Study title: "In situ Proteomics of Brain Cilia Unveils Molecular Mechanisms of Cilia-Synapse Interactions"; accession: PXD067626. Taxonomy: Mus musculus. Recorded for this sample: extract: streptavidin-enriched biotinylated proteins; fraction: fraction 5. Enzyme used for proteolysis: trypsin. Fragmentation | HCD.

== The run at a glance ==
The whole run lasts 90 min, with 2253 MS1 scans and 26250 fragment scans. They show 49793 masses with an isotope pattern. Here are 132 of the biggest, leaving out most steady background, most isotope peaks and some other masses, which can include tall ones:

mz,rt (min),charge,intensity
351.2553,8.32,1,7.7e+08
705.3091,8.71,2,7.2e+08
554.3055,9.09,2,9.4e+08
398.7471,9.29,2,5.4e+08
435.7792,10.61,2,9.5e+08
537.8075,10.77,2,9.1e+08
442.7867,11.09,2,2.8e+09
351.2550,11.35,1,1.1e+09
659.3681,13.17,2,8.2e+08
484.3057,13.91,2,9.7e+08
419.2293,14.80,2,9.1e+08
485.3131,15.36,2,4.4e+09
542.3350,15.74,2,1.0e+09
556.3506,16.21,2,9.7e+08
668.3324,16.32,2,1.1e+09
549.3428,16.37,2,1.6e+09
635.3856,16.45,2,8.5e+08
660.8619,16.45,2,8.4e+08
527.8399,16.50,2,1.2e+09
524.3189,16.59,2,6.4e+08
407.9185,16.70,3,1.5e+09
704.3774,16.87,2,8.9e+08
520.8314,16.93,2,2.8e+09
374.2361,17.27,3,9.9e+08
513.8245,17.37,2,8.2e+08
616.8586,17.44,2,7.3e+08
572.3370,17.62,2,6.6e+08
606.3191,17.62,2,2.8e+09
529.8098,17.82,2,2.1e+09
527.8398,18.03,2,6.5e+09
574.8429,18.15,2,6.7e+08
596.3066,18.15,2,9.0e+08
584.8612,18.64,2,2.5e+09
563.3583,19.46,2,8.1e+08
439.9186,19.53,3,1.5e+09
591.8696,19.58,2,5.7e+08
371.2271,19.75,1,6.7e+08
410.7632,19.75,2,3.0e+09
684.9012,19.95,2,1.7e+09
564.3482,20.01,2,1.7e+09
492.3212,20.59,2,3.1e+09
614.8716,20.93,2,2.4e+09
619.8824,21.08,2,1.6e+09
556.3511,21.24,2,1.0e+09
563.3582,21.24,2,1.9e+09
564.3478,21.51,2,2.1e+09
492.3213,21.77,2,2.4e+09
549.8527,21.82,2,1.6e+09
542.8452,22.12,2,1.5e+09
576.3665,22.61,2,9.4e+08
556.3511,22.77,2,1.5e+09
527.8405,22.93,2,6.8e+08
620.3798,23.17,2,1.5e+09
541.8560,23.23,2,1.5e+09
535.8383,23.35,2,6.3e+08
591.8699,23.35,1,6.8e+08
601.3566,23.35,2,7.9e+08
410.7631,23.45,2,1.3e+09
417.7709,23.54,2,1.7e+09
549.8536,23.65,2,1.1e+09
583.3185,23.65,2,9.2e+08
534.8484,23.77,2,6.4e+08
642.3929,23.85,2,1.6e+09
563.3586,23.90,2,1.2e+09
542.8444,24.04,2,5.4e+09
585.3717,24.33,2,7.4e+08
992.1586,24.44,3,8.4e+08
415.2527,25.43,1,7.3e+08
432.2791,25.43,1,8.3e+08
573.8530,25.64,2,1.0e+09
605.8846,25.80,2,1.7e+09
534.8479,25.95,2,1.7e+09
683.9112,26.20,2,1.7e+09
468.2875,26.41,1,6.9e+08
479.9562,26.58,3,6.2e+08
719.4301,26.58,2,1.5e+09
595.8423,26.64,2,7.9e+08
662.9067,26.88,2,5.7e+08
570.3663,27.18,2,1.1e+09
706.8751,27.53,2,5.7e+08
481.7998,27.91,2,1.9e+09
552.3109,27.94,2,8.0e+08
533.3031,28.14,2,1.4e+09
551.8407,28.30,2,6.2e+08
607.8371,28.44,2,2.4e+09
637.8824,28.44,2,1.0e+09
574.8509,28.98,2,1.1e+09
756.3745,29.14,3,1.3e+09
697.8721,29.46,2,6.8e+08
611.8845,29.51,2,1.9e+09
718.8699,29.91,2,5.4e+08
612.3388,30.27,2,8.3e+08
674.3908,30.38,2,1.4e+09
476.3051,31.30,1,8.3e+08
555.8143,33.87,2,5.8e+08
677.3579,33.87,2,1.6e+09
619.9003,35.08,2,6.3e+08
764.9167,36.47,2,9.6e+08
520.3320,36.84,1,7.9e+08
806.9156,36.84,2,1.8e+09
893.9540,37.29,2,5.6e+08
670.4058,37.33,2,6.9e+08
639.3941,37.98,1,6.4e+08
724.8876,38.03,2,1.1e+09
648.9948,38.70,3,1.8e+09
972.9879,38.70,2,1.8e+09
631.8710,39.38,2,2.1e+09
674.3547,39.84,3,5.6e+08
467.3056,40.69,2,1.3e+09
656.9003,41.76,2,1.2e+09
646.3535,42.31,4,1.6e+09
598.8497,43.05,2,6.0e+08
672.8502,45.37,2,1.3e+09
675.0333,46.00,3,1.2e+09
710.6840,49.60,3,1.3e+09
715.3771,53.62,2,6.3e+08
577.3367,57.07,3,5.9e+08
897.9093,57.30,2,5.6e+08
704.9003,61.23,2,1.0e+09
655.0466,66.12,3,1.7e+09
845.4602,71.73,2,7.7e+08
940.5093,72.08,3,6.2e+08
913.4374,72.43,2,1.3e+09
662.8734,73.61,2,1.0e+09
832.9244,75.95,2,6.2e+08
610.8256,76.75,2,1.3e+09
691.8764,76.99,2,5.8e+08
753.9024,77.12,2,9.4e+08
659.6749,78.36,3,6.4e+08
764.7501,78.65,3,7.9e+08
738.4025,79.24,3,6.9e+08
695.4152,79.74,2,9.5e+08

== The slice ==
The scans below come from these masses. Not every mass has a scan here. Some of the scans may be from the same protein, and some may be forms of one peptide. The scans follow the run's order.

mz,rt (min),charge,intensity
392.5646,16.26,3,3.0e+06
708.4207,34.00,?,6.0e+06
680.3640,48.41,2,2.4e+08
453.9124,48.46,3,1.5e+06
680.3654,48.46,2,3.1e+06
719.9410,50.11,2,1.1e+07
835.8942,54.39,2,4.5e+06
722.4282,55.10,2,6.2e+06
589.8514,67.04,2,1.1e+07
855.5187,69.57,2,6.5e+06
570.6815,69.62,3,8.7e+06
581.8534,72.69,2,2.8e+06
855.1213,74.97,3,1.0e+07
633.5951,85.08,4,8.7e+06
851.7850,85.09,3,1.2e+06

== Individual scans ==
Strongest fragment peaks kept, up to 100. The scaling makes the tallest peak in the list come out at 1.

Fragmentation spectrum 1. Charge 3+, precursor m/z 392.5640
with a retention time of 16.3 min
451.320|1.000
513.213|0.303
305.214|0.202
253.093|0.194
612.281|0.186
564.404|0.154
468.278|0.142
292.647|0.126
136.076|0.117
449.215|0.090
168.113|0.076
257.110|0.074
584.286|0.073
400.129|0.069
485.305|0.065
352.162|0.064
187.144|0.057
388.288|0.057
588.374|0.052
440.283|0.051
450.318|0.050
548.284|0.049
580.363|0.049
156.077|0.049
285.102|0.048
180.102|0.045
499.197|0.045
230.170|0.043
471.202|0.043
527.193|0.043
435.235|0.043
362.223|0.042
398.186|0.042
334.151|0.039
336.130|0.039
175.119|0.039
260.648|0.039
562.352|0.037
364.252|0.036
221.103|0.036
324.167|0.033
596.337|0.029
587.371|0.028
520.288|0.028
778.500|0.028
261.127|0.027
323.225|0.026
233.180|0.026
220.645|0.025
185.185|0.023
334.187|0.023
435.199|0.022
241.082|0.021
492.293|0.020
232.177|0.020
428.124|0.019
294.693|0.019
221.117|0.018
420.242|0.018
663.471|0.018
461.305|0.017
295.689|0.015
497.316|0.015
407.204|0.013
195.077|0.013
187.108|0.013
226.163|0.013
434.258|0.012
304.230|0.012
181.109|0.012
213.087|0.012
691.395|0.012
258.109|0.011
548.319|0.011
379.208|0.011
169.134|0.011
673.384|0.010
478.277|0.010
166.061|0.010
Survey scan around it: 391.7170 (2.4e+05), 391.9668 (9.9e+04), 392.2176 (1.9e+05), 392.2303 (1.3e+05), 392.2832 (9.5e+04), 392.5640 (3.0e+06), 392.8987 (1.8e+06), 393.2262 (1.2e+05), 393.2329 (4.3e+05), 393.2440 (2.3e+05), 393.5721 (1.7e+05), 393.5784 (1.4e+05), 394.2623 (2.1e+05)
Peak identities:
451.320 → y1 +K(+304.21)
226.163 → y1(2+)
564.404 → y2 +I
663.471 → y3 +V
778.500 → y4 +D
261.127 → b2 +IM(+15.99)
398.186 → b3 +H
513.213 → b4 +D
257.110 → b4(2+)
612.281 → b5 +V
334.187 → b3-64
449.215 → b4-64
548.284 → b5-64
584.286 → a5
352.162 → int HDV
400.129 → int M(+15.99)HD
499.197 → int M(+15.99)HDV
305.214 → intact tag
Rank 1: IM(+15.99)HDVIK(+304.21) [95%]

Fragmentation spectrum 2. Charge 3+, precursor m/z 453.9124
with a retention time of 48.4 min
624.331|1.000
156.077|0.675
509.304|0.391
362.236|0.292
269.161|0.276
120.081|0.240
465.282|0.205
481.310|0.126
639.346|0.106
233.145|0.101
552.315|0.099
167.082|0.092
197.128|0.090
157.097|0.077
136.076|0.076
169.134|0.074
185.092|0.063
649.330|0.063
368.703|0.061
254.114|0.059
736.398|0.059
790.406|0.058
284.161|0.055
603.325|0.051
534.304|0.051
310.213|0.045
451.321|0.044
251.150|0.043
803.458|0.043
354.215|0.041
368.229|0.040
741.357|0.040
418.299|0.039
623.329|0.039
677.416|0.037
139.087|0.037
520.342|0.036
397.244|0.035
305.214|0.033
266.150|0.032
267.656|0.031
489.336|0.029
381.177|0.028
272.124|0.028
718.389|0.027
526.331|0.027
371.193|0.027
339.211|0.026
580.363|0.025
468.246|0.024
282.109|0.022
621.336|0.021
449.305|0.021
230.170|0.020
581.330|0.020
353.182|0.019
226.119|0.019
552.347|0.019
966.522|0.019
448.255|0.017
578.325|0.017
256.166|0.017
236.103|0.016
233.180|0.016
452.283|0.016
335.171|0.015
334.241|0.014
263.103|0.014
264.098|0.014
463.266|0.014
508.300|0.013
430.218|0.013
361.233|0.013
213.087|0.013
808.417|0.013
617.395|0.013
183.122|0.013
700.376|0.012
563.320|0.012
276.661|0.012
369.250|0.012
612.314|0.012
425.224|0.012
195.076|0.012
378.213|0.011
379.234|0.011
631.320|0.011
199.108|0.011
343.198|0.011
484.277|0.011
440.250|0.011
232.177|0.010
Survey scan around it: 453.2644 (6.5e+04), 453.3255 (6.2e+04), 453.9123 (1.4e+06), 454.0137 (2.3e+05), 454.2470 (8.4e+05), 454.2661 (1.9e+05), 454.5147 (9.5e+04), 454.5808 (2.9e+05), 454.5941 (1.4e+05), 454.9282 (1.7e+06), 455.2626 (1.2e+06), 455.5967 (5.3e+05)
Peak identities:
156.077 → y1 +H
269.161 → y2 +L
368.229 → y3 +V
465.282 → y4 +P
233.145 → y4(2+)
552.315 → y5 +S
276.661 → y5(2+)
639.346 → y6 +S
736.398 → y7 +P
368.703 → y7(2+)
362.236 → b1 +(+304.21)-G
509.304 → b2 +F
624.331 → b3 +D
808.417 → b5 +PS
251.150 → y2-18
534.304 → y5-18
267.656 → y5-18(2+)
621.336 → y6-18
718.389 → y7-18
790.406 → b5-18
334.241 → a1
481.310 → a2
157.097 → int PS-28
167.082 → int PS-18
169.134 → int PV-28
185.092 → int PS
197.128 → int PV
213.087 → int DP
254.114 → int PSS-18
263.103 → int FD
266.150 → int SPV-18
272.124 → int PSS
284.161 → int SPV
310.213 → int PVL
371.193 → int SSPV
397.244 → int SPVL
468.246 → int PSSPV
581.330 → int PSSPVL
120.081 → Imm-F
305.214 → intact tag
Rank 1: (+304.21)-GFDPSSPVLH [99%]

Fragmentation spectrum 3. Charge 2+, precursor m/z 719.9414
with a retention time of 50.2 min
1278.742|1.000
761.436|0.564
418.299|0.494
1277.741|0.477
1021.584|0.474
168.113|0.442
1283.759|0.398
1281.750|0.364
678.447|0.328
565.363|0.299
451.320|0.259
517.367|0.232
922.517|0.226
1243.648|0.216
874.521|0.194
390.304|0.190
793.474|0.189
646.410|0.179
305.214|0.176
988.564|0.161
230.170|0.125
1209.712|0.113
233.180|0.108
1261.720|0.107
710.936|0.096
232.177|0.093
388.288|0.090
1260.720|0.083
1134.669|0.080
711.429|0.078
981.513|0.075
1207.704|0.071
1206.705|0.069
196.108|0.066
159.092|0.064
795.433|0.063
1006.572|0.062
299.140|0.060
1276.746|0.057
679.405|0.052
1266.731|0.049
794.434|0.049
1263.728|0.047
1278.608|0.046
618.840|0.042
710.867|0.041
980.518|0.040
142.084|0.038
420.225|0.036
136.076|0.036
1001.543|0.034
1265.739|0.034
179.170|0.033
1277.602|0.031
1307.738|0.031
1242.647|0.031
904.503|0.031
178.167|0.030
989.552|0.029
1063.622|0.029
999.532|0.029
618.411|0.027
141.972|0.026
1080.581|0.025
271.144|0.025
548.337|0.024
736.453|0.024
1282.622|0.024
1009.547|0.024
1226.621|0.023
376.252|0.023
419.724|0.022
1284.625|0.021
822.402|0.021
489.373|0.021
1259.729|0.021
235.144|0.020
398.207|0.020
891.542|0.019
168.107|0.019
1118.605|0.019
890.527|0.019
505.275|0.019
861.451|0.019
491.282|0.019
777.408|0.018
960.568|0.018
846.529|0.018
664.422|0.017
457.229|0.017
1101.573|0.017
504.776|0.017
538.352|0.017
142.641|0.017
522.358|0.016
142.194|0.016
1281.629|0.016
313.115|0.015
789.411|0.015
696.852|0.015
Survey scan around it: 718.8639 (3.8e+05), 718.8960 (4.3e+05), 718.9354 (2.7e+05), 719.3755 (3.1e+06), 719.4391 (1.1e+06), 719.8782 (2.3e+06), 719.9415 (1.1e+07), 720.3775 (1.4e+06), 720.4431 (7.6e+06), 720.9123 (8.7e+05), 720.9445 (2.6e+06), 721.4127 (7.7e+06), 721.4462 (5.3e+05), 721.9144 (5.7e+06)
Peak identities:
451.320 → y1 +K(+304.21)
565.363 → y2 +N
678.447 → y3 +I
793.474 → y4 +D
922.517 → y5 +E
1021.584 → y6 +V
418.299 → b1 +(+304.21)-I
517.367 → b2 +V
646.410 → b3 +E
761.436 → b4 +D
874.521 → b5 +I
988.564 → b6 +N
548.337 → y2-17
904.503 → y5-18
390.304 → a1
489.373 → a2
618.411 → a3
846.529 → a5
960.568 → a6
710.936 → precursor-18(2+)
711.429 → precursor-17(2+)
457.229 → int VEDI
305.214 → intact tag
Rank 1: (+304.21)-IVEDINK(+304.21) [99%]

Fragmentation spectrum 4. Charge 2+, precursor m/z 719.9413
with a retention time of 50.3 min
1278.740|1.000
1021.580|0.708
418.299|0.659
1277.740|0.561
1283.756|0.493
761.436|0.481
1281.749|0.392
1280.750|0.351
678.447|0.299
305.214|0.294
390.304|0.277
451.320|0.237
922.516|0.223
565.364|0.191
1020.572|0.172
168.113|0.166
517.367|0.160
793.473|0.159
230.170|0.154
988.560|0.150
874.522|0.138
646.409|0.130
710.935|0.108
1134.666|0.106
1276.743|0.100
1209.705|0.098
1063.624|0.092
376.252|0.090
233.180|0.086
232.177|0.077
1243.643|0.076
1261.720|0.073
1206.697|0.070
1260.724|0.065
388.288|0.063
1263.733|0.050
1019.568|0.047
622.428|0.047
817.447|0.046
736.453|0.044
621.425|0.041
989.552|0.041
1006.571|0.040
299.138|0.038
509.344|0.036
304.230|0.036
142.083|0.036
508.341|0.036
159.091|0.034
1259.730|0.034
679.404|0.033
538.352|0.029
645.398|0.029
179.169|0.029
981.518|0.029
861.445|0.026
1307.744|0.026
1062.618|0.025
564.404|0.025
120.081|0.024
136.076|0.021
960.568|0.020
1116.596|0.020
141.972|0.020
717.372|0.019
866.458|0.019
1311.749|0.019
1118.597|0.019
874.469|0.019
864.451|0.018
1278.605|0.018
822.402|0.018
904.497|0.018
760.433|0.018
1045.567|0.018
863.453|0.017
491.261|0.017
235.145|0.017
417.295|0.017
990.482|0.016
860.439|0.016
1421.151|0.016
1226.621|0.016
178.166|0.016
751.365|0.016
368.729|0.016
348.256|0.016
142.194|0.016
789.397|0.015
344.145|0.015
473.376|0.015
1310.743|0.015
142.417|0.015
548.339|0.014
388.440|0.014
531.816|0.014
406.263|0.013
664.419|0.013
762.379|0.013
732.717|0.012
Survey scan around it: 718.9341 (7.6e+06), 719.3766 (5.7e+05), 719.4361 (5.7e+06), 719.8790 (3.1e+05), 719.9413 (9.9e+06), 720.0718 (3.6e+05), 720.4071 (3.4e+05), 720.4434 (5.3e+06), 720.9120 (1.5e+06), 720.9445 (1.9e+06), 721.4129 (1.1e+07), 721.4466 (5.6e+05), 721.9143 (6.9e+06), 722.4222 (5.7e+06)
Same precursor as scan 3 and at about the same time. Recurring here: scan 3's b5, b6, y1, y2, y3, y4, y5 and y6.
Peak identities:
451.320 → y1 +K(+304.21)
565.364 → y2 +N
678.447 → y3 +I
793.473 → y4 +D
922.516 → y5 +E
1021.580 → y6 +V
418.299 → b1 +(+304.21)-I
517.367 → b2 +V
646.409 → b3 +E
761.436 → b4 +D
874.522 → b5 +I
988.560 → b6 +N
548.339 → y2-17
390.304 → a1
960.568 → a6
710.935 → precursor-18(2+)
344.145 → int VED
305.214 → intact tag
Rank 1: (+304.21)-IVEDINK(+304.21) [99%]

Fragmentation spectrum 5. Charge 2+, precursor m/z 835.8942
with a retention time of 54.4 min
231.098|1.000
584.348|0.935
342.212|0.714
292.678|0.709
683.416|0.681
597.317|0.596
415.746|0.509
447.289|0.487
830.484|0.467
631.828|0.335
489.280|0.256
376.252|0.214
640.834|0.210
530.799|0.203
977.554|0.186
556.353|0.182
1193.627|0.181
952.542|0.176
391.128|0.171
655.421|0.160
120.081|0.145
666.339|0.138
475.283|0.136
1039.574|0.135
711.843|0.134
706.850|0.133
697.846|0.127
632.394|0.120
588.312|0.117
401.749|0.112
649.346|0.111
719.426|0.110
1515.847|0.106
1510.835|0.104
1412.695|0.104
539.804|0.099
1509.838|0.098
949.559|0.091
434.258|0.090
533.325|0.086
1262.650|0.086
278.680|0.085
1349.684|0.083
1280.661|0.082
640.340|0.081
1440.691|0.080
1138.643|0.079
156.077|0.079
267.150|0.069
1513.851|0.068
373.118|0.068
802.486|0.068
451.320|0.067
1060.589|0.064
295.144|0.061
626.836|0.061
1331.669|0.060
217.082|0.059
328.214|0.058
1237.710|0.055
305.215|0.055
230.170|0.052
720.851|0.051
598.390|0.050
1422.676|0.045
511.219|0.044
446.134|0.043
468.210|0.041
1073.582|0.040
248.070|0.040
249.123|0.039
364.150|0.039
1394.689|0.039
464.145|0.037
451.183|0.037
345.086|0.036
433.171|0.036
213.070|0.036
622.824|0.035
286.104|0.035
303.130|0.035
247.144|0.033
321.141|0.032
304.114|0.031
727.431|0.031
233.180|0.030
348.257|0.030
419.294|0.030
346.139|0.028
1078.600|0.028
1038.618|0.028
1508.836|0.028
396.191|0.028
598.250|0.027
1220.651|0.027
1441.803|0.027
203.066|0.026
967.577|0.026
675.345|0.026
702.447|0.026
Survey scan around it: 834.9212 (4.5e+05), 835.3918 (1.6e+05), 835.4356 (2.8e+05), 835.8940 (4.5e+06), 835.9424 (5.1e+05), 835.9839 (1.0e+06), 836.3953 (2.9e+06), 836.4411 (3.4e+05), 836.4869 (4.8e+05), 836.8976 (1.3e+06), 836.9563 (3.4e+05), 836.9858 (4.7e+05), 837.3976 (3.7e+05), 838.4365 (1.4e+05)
Peak identities:
231.098 → y2 +PD
391.128 → y3 +C(+57.02)
376.252 → b1 +(+304.21)-A
447.289 → b2 +A
584.348 → b3 +H
683.416 → b4 +V
830.484 → b5 +F
977.554 → b6 +F
489.280 → b6(2+)
1078.600 → b7 +T
539.804 → b7(2+)
1193.627 → b8 +D
597.317 → b8(2+)
1280.661 → b9 +S
640.834 → b9(2+)
1440.691 → b10 +C(+57.02)
720.851 → b10(2+)
373.118 → y3-18
1060.589 → b7-18
530.799 → b7-18(2+)
588.312 → b8-18(2+)
1262.650 → b9-18
631.828 → b9-18(2+)
1422.676 → b10-18
711.843 → b10-18(2+)
348.257 → a1
419.294 → a2
556.353 → a3
655.421 → a4
802.486 → a5
949.559 → a6
1412.695 → a10
203.066 → int DS
217.082 → int TD
247.144 → int VF
248.070 → int SC(+57.02)
249.123 → int FT
267.150 → int FF-28
286.104 → int TDS-18
295.144 → int FF
304.114 → int TDS
346.139 → int FTD-18
364.150 → int FTD
396.191 → int FFT
451.183 → int FTDS
464.145 → int TDSC(+57.02)
511.219 → int FFTD
120.081 → Imm-F
305.215 → intact tag
Rank 1: (+304.21)-AAHVFFTDSC(+57.02)PD [99%]

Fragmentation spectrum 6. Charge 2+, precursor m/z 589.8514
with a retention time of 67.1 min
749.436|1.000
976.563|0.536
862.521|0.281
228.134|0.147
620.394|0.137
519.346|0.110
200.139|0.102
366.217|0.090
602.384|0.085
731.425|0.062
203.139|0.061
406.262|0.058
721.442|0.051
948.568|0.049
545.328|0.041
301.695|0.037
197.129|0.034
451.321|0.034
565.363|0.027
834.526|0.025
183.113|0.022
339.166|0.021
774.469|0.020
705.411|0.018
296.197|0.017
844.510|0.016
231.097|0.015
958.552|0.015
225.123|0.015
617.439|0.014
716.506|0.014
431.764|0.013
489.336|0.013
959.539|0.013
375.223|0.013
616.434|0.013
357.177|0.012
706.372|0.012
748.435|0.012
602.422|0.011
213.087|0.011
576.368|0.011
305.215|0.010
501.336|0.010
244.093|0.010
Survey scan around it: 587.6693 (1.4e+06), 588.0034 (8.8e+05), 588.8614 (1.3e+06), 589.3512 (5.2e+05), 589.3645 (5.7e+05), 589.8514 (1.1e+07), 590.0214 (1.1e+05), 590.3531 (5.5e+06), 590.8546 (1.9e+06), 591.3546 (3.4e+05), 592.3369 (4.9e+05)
Peak identities:
203.139 → y2 +IA
406.262 → b1 +(+304.21)-T
519.346 → b2 +L
620.394 → b3 +T
749.436 → b4 +E
862.521 → b5 +I
976.563 → b6 +N
501.336 → b2-18
602.384 → b3-18
731.425 → b4-18
844.510 → b5-18
958.552 → b6-18
959.539 → b6-17
721.442 → a4
834.526 → a5
948.568 → a6
200.139 → int IN-28
213.087 → int TE-18
228.134 → int IN
231.097 → int TE
339.166 → int EIN-18
357.177 → int EIN
305.215 → intact tag
Rank 1: (+304.21)-TLTEINIA [99%]

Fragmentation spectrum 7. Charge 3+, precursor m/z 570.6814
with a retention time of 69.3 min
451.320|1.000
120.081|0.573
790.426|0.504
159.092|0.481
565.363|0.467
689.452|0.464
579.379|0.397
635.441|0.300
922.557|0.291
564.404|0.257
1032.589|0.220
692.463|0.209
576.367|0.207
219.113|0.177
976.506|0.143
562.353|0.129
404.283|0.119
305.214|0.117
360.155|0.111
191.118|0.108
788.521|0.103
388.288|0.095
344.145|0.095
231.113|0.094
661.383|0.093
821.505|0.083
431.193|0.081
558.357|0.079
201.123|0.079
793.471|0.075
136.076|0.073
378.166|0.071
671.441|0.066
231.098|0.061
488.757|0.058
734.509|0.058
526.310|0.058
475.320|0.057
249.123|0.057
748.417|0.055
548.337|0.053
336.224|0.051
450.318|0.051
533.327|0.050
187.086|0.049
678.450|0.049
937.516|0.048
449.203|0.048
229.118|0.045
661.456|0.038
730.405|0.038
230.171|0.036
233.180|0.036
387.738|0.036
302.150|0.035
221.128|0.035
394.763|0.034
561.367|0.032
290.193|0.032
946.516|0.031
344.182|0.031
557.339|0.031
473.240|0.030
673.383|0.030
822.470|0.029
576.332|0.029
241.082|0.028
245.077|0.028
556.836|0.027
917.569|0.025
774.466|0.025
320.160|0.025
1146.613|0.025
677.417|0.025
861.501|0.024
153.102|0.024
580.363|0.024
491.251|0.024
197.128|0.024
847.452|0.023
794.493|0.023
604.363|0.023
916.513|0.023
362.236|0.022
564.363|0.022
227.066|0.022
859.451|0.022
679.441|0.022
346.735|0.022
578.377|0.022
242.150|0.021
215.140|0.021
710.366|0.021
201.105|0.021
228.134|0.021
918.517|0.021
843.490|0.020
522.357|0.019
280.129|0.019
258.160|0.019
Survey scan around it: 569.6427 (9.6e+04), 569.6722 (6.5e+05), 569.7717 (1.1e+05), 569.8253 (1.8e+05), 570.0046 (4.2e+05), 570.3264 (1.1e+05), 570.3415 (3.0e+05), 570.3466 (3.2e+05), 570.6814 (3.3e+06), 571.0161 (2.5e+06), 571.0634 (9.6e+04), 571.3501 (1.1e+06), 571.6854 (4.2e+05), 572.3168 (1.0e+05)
Compared with scan 3, this peptide measures about 271.15 Da heavier. Shared peaks include scan 3's y1, y2, y3 and y4. Shifted by that mass: scan 3's b1 to 689.452 (b4 here), b2 to 788.521 (b5 here), b3 to 917.569 (b6 here), b4 to 1032.589 (b7 here).
Peak identities:
451.320 → y1 +K(+304.21)
565.363 → y2 +N
678.450 → y3 +I
793.471 → y4 +D
362.236 → b1 +(+304.21)-G
475.320 → b2 +I
576.367 → b3 +T
689.452 → b4 +I
788.521 → b5 +V
917.569 → b6 +E
1032.589 → b7 +D
548.337 → y2-17
558.357 → b3-18
671.441 → b4-18
661.456 → a4
344.145 → int VED
305.214 → intact tag
Rank 1: (+304.21)-GITIVEDINK(+304.21) [99%]

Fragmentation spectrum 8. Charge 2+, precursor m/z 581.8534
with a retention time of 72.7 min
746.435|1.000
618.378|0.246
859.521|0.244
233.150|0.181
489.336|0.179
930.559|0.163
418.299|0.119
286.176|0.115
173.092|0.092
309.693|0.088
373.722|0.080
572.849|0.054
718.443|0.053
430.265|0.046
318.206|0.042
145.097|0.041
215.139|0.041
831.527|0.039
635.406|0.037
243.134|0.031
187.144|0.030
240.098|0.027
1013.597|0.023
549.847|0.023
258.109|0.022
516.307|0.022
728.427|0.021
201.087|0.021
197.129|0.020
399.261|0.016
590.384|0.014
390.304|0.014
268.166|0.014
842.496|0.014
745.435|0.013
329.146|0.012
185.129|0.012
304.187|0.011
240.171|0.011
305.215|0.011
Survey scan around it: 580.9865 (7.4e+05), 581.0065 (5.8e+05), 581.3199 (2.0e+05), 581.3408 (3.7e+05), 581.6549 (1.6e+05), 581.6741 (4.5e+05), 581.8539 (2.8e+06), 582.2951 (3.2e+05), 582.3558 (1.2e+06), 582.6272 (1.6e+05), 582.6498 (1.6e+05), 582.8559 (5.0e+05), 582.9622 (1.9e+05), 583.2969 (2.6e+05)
Peak identities:
233.150 → y2 +TL
304.187 → y3 +A
418.299 → b1 +(+304.21)-L
489.336 → b2 +A
618.378 → b3 +E
746.435 → b4 +Q
859.521 → b5 +I
930.559 → b6 +A
215.139 → y2-18
286.176 → y3-18
399.261 → y4-18
728.427 → b4-18
842.496 → b5-17
1013.597 → b7-18
390.304 → a1
590.384 → a3
718.443 → a4
831.527 → a5
572.849 → precursor-18(2+)
145.097 → int AT-28
173.092 → int AT
185.129 → int IA
201.087 → int AE
240.098 → int EQ-18
258.109 → int EQ
329.146 → int AEQ
305.215 → intact tag
Rank 1: (+304.21)-LAEQIATL [99%]

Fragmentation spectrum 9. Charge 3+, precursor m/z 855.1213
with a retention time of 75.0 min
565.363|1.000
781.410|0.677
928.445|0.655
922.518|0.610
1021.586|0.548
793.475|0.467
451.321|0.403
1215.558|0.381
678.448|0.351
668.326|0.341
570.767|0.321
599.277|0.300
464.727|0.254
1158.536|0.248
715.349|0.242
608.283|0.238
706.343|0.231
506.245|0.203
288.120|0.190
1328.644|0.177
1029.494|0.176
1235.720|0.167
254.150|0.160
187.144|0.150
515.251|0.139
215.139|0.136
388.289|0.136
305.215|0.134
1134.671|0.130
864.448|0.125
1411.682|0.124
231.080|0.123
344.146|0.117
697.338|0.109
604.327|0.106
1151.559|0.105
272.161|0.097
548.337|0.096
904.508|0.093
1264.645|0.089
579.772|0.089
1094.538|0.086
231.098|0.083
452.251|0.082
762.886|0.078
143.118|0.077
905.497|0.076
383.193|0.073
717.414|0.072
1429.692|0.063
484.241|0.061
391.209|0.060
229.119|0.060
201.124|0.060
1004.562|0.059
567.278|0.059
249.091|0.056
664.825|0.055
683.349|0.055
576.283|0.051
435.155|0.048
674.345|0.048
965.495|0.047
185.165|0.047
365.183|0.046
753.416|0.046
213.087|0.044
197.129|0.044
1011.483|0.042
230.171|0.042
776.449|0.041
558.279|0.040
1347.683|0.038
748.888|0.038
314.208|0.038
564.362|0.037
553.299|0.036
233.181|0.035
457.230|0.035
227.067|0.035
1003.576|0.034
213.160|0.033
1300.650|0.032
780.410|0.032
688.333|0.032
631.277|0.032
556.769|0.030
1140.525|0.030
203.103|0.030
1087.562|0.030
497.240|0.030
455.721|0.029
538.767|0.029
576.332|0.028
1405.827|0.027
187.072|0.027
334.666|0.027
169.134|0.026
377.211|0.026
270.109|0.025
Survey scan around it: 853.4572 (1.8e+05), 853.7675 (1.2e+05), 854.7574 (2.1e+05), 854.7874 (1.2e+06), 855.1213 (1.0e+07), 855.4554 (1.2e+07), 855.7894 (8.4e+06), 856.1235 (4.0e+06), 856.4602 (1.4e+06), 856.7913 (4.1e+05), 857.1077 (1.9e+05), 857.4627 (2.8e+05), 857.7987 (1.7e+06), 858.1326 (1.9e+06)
Compared with scan 7, the neutral mass is about 853.32 Da heavier. Shared peaks include that scan's y1, y2, y3 and y4. Moved by the same mass: that scan's b1 to 1215.558 (b8 here), b2 to 1328.644 (b9 here), b3 to 1429.692 (b10 here).
Peak identities:
451.321 → y1 +K(+304.21)
565.363 → y2 +N
678.448 → y3 +I
793.475 → y4 +D
922.518 → y5 +E
1021.586 → y6 +V
1134.671 → y7 +I
1235.720 → y8 +T
1405.827 → y10 +GI
452.251 → b1 +(+304.21)-M(+15.99)
553.299 → b2 +T
668.326 → b3 +D
781.410 → b4 +I
928.445 → b5 +M(+15.99)
1029.494 → b6 +T
1158.536 → b7 +E
1215.558 → b8 +G
1328.644 → b9 +I
1429.692 → b10 +T
548.337 → y2-17
776.449 → y4-17
904.508 → y5-18
905.497 → y5-17
1003.576 → y6-18
1004.562 → y6-17
604.327 → b3-64
717.414 → b4-64
864.448 → b5-64
965.495 → b6-64
1011.483 → b6-18
1094.538 → b7-64
1140.525 → b7-18
1151.559 → b8-64
1264.645 → b9-64
1411.682 → b10-18
753.416 → a4
1300.650 → a9
185.165 → int IV-28
187.072 → int EG
187.144 → int IT-28
197.129 → int IT-18
201.124 → int DI-28
203.103 → int TE-28
213.087 → int TE-18
213.160 → int IV
215.139 → int IT
229.119 → int DI
231.080 → int M(+15.99)T-18
231.098 → int TE
249.091 → int M(+15.99)T
254.150 → int GIT-18
270.109 → int TEG-18
272.161 → int GIT
288.120 → int TEG
314.208 → int TIV
344.146 → int VED
435.155 → int M(+15.99)TEG
457.230 → int IVED
305.215 → intact tag
Rank 1: (+304.21)-M(+15.99)TDIM(+15.99)TEGITIVEDINK(+304.21) [99%]

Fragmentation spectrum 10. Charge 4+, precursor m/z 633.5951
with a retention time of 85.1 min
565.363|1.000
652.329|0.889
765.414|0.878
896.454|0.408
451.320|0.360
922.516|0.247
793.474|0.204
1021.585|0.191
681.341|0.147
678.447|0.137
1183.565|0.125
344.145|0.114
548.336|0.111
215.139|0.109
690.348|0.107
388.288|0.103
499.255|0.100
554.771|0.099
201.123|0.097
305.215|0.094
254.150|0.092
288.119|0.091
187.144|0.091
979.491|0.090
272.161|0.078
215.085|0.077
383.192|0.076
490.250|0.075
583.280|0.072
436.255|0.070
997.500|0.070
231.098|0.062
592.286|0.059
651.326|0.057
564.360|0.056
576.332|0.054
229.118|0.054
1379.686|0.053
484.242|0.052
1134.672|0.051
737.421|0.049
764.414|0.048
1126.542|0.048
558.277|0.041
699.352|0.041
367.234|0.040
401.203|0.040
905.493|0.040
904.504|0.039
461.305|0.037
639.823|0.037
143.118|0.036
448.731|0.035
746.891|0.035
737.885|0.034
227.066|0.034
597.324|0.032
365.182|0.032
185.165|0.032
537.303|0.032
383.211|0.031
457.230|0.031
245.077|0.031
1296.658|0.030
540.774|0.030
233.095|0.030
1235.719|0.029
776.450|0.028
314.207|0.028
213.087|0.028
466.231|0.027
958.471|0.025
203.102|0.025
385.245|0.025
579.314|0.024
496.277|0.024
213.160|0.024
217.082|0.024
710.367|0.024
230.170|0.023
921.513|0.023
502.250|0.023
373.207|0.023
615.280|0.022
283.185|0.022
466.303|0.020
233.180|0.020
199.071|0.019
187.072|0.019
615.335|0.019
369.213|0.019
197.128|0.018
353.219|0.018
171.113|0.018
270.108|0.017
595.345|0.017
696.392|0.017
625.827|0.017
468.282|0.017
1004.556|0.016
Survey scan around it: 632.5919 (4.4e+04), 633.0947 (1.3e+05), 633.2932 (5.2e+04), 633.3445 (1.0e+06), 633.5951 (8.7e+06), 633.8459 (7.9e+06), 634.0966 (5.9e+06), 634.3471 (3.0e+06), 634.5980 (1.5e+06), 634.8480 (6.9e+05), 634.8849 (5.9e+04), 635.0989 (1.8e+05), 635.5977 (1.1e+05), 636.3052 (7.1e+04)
Compared with scan 9, this peptide measures about 31.99 Da lighter. Recurring here: scan 9's y1, y2, y3, y4, y5, y6, y7 and y8. Shifted by that mass: that scan's b5 to 896.454, b6 to 997.500, b7 to 1126.542, b8 to 1183.565, b9 to 1296.658.
Peak identities:
451.320 → y1 +K(+304.21)
565.363 → y2 +N
283.185 → y2(2+)
678.447 → y3 +I
793.474 → y4 +D
922.516 → y5 +E
1021.585 → y6 +V
1134.672 → y7 +I
1235.719 → y8 +T
436.255 → b1 +(+304.21)-M
537.303 → b2 +T
652.329 → b3 +D
765.414 → b4 +I
896.454 → b5 +M
997.500 → b6 +T
1126.542 → b7 +E
1183.565 → b8 +G
1296.658 → b9 +I
548.336 → y2-17
776.450 → y4-17
904.504 → y5-18
905.493 → y5-17
1004.556 → y6-17
979.491 → b6-18
1379.686 → b10-18
737.421 → a4
143.118 → int GI-28
171.113 → int GI
185.165 → int IV-28
187.072 → int EG
187.144 → int IT-28
197.128 → int IT-18
199.071 → int TD-18
201.123 → int DI-28
203.102 → int TE-28
213.087 → int TE-18
213.160 → int IV
215.085 → int MT-18
215.139 → int IT
217.082 → int TD
227.066 → int ED-18
229.118 → int DI
231.098 → int TE
233.095 → int MT
245.077 → int ED
254.150 → int GIT-18
270.108 → int TEG-18
272.161 → int GIT
288.119 → int TEG
314.207 → int TIV
344.145 → int VED
385.245 → int GITI
401.203 → int TEGI
457.230 → int IVED
305.215 → intact tag
Rank 1: (+304.21)-MTDIMTEGITIVEDINK(+304.21) [99%]

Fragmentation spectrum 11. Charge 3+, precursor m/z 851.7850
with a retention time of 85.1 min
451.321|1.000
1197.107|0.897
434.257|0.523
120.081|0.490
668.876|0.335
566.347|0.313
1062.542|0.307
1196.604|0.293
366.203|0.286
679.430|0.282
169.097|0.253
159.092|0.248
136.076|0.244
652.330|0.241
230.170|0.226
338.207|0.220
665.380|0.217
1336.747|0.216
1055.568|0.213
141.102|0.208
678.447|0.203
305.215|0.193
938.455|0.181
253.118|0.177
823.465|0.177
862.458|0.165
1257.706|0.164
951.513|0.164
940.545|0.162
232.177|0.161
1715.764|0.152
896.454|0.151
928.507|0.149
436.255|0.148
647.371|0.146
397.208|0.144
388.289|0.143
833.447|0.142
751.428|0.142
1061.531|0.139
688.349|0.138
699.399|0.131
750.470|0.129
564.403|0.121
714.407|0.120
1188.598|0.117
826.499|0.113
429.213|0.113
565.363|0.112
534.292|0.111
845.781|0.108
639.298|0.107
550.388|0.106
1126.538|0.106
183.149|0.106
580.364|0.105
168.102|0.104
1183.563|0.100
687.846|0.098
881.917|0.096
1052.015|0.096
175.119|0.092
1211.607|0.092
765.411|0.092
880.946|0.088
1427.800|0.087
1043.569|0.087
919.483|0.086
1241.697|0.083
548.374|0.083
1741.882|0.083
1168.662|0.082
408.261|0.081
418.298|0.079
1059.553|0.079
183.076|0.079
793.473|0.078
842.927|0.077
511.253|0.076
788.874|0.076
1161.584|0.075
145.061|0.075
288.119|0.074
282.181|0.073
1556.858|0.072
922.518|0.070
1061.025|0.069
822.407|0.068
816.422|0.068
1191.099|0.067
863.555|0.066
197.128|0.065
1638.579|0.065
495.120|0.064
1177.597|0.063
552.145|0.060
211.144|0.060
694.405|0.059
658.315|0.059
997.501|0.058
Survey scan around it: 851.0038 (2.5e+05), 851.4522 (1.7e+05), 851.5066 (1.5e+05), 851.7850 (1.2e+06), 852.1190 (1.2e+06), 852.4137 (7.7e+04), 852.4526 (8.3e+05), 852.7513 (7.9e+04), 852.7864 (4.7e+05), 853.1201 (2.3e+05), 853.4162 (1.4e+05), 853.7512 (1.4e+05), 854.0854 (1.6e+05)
Against scan 10, the neutral mass is about 21.98 Da heavier. Shared peaks include scan 10's b5, b6, b7, b8, y1, y2, y3 and y4. Moved by the same mass: scan 10's y6 to 1043.569, y8 to 1257.706.
Peak identities:
451.321 → y1 +K(+304.21)
565.363 → y2 +N
678.447 → y3 +I
793.473 → y4 +D
1043.569 → y6 +VE(+21.98)
1257.706 → y8 +TI
1427.800 → y10 +GI
714.407 → y10(2+)
1556.858 → y11 +E
951.513 → y14(2+) +IMT
1059.553 → y16(2+) +TD
436.255 → b1 +(+304.21)-M
652.330 → b3 +TD
765.411 → b4 +I
896.454 → b5 +M
997.501 → b6 +T
1126.538 → b7 +E
1183.563 → b8 +G
408.261 → a1
845.781 → precursor-18(3+)
288.119 → int TEG
305.215 → intact tag
Rank 1: (+304.21)-MTDIMTEGITIVEDINK(+304.21), carrying a sodium ion in place of a proton (+21.982 Da) at an undetermined site [90%]

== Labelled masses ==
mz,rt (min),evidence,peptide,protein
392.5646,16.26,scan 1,IM(+15.99)HDVIK(+304.21),Stxbp1
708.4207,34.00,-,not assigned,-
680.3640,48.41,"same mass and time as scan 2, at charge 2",(+304.21)-GFDPSSPVLH,Stxbp1
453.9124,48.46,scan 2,(+304.21)-GFDPSSPVLH,Stxbp1
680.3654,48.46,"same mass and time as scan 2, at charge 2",(+304.21)-GFDPSSPVLH,Stxbp1
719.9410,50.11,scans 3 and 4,(+304.21)-IVEDINK(+304.21),Stxbp1 (or a close relative)
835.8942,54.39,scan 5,(+304.21)-AAHVFFTDSC(+57.02)PD,Stxbp1
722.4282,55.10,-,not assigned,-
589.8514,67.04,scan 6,(+304.21)-TLTEINIA,Stxbp1
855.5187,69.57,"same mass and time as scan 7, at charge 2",(+304.21)-GITIVEDINK(+304.21),Stxbp1 (or a close relative)
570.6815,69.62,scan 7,(+304.21)-GITIVEDINK(+304.21),Stxbp1 (or a close relative)
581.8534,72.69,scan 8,(+304.21)-LAEQIATL,Stxbp1
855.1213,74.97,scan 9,(+304.21)-M(+15.99)TDIM(+15.99)TEGITIVEDINK(+304.21),Stxbp1
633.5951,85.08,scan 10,(+304.21)-MTDIMTEGITIVEDINK(+304.21),Stxbp1
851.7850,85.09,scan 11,"(+304.21)-MTDIMTEGITIVEDINK(+304.21) plus a sodium ion in place of a proton (+21.982 Da), site not determined",Stxbp1

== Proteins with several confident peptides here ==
- Scans 1, 2, 3, 4, 5, 6, 7, 8, 9, 10 and 11: 8 peptides of Syntaxin-binding protein 1 (Stxbp1, O08599). These scans cover residues 14-20, 47-63, 101-112, 129-136, 172-179 and 236-245 of its 594 residues. 2 of the peptides could also come from a close relative.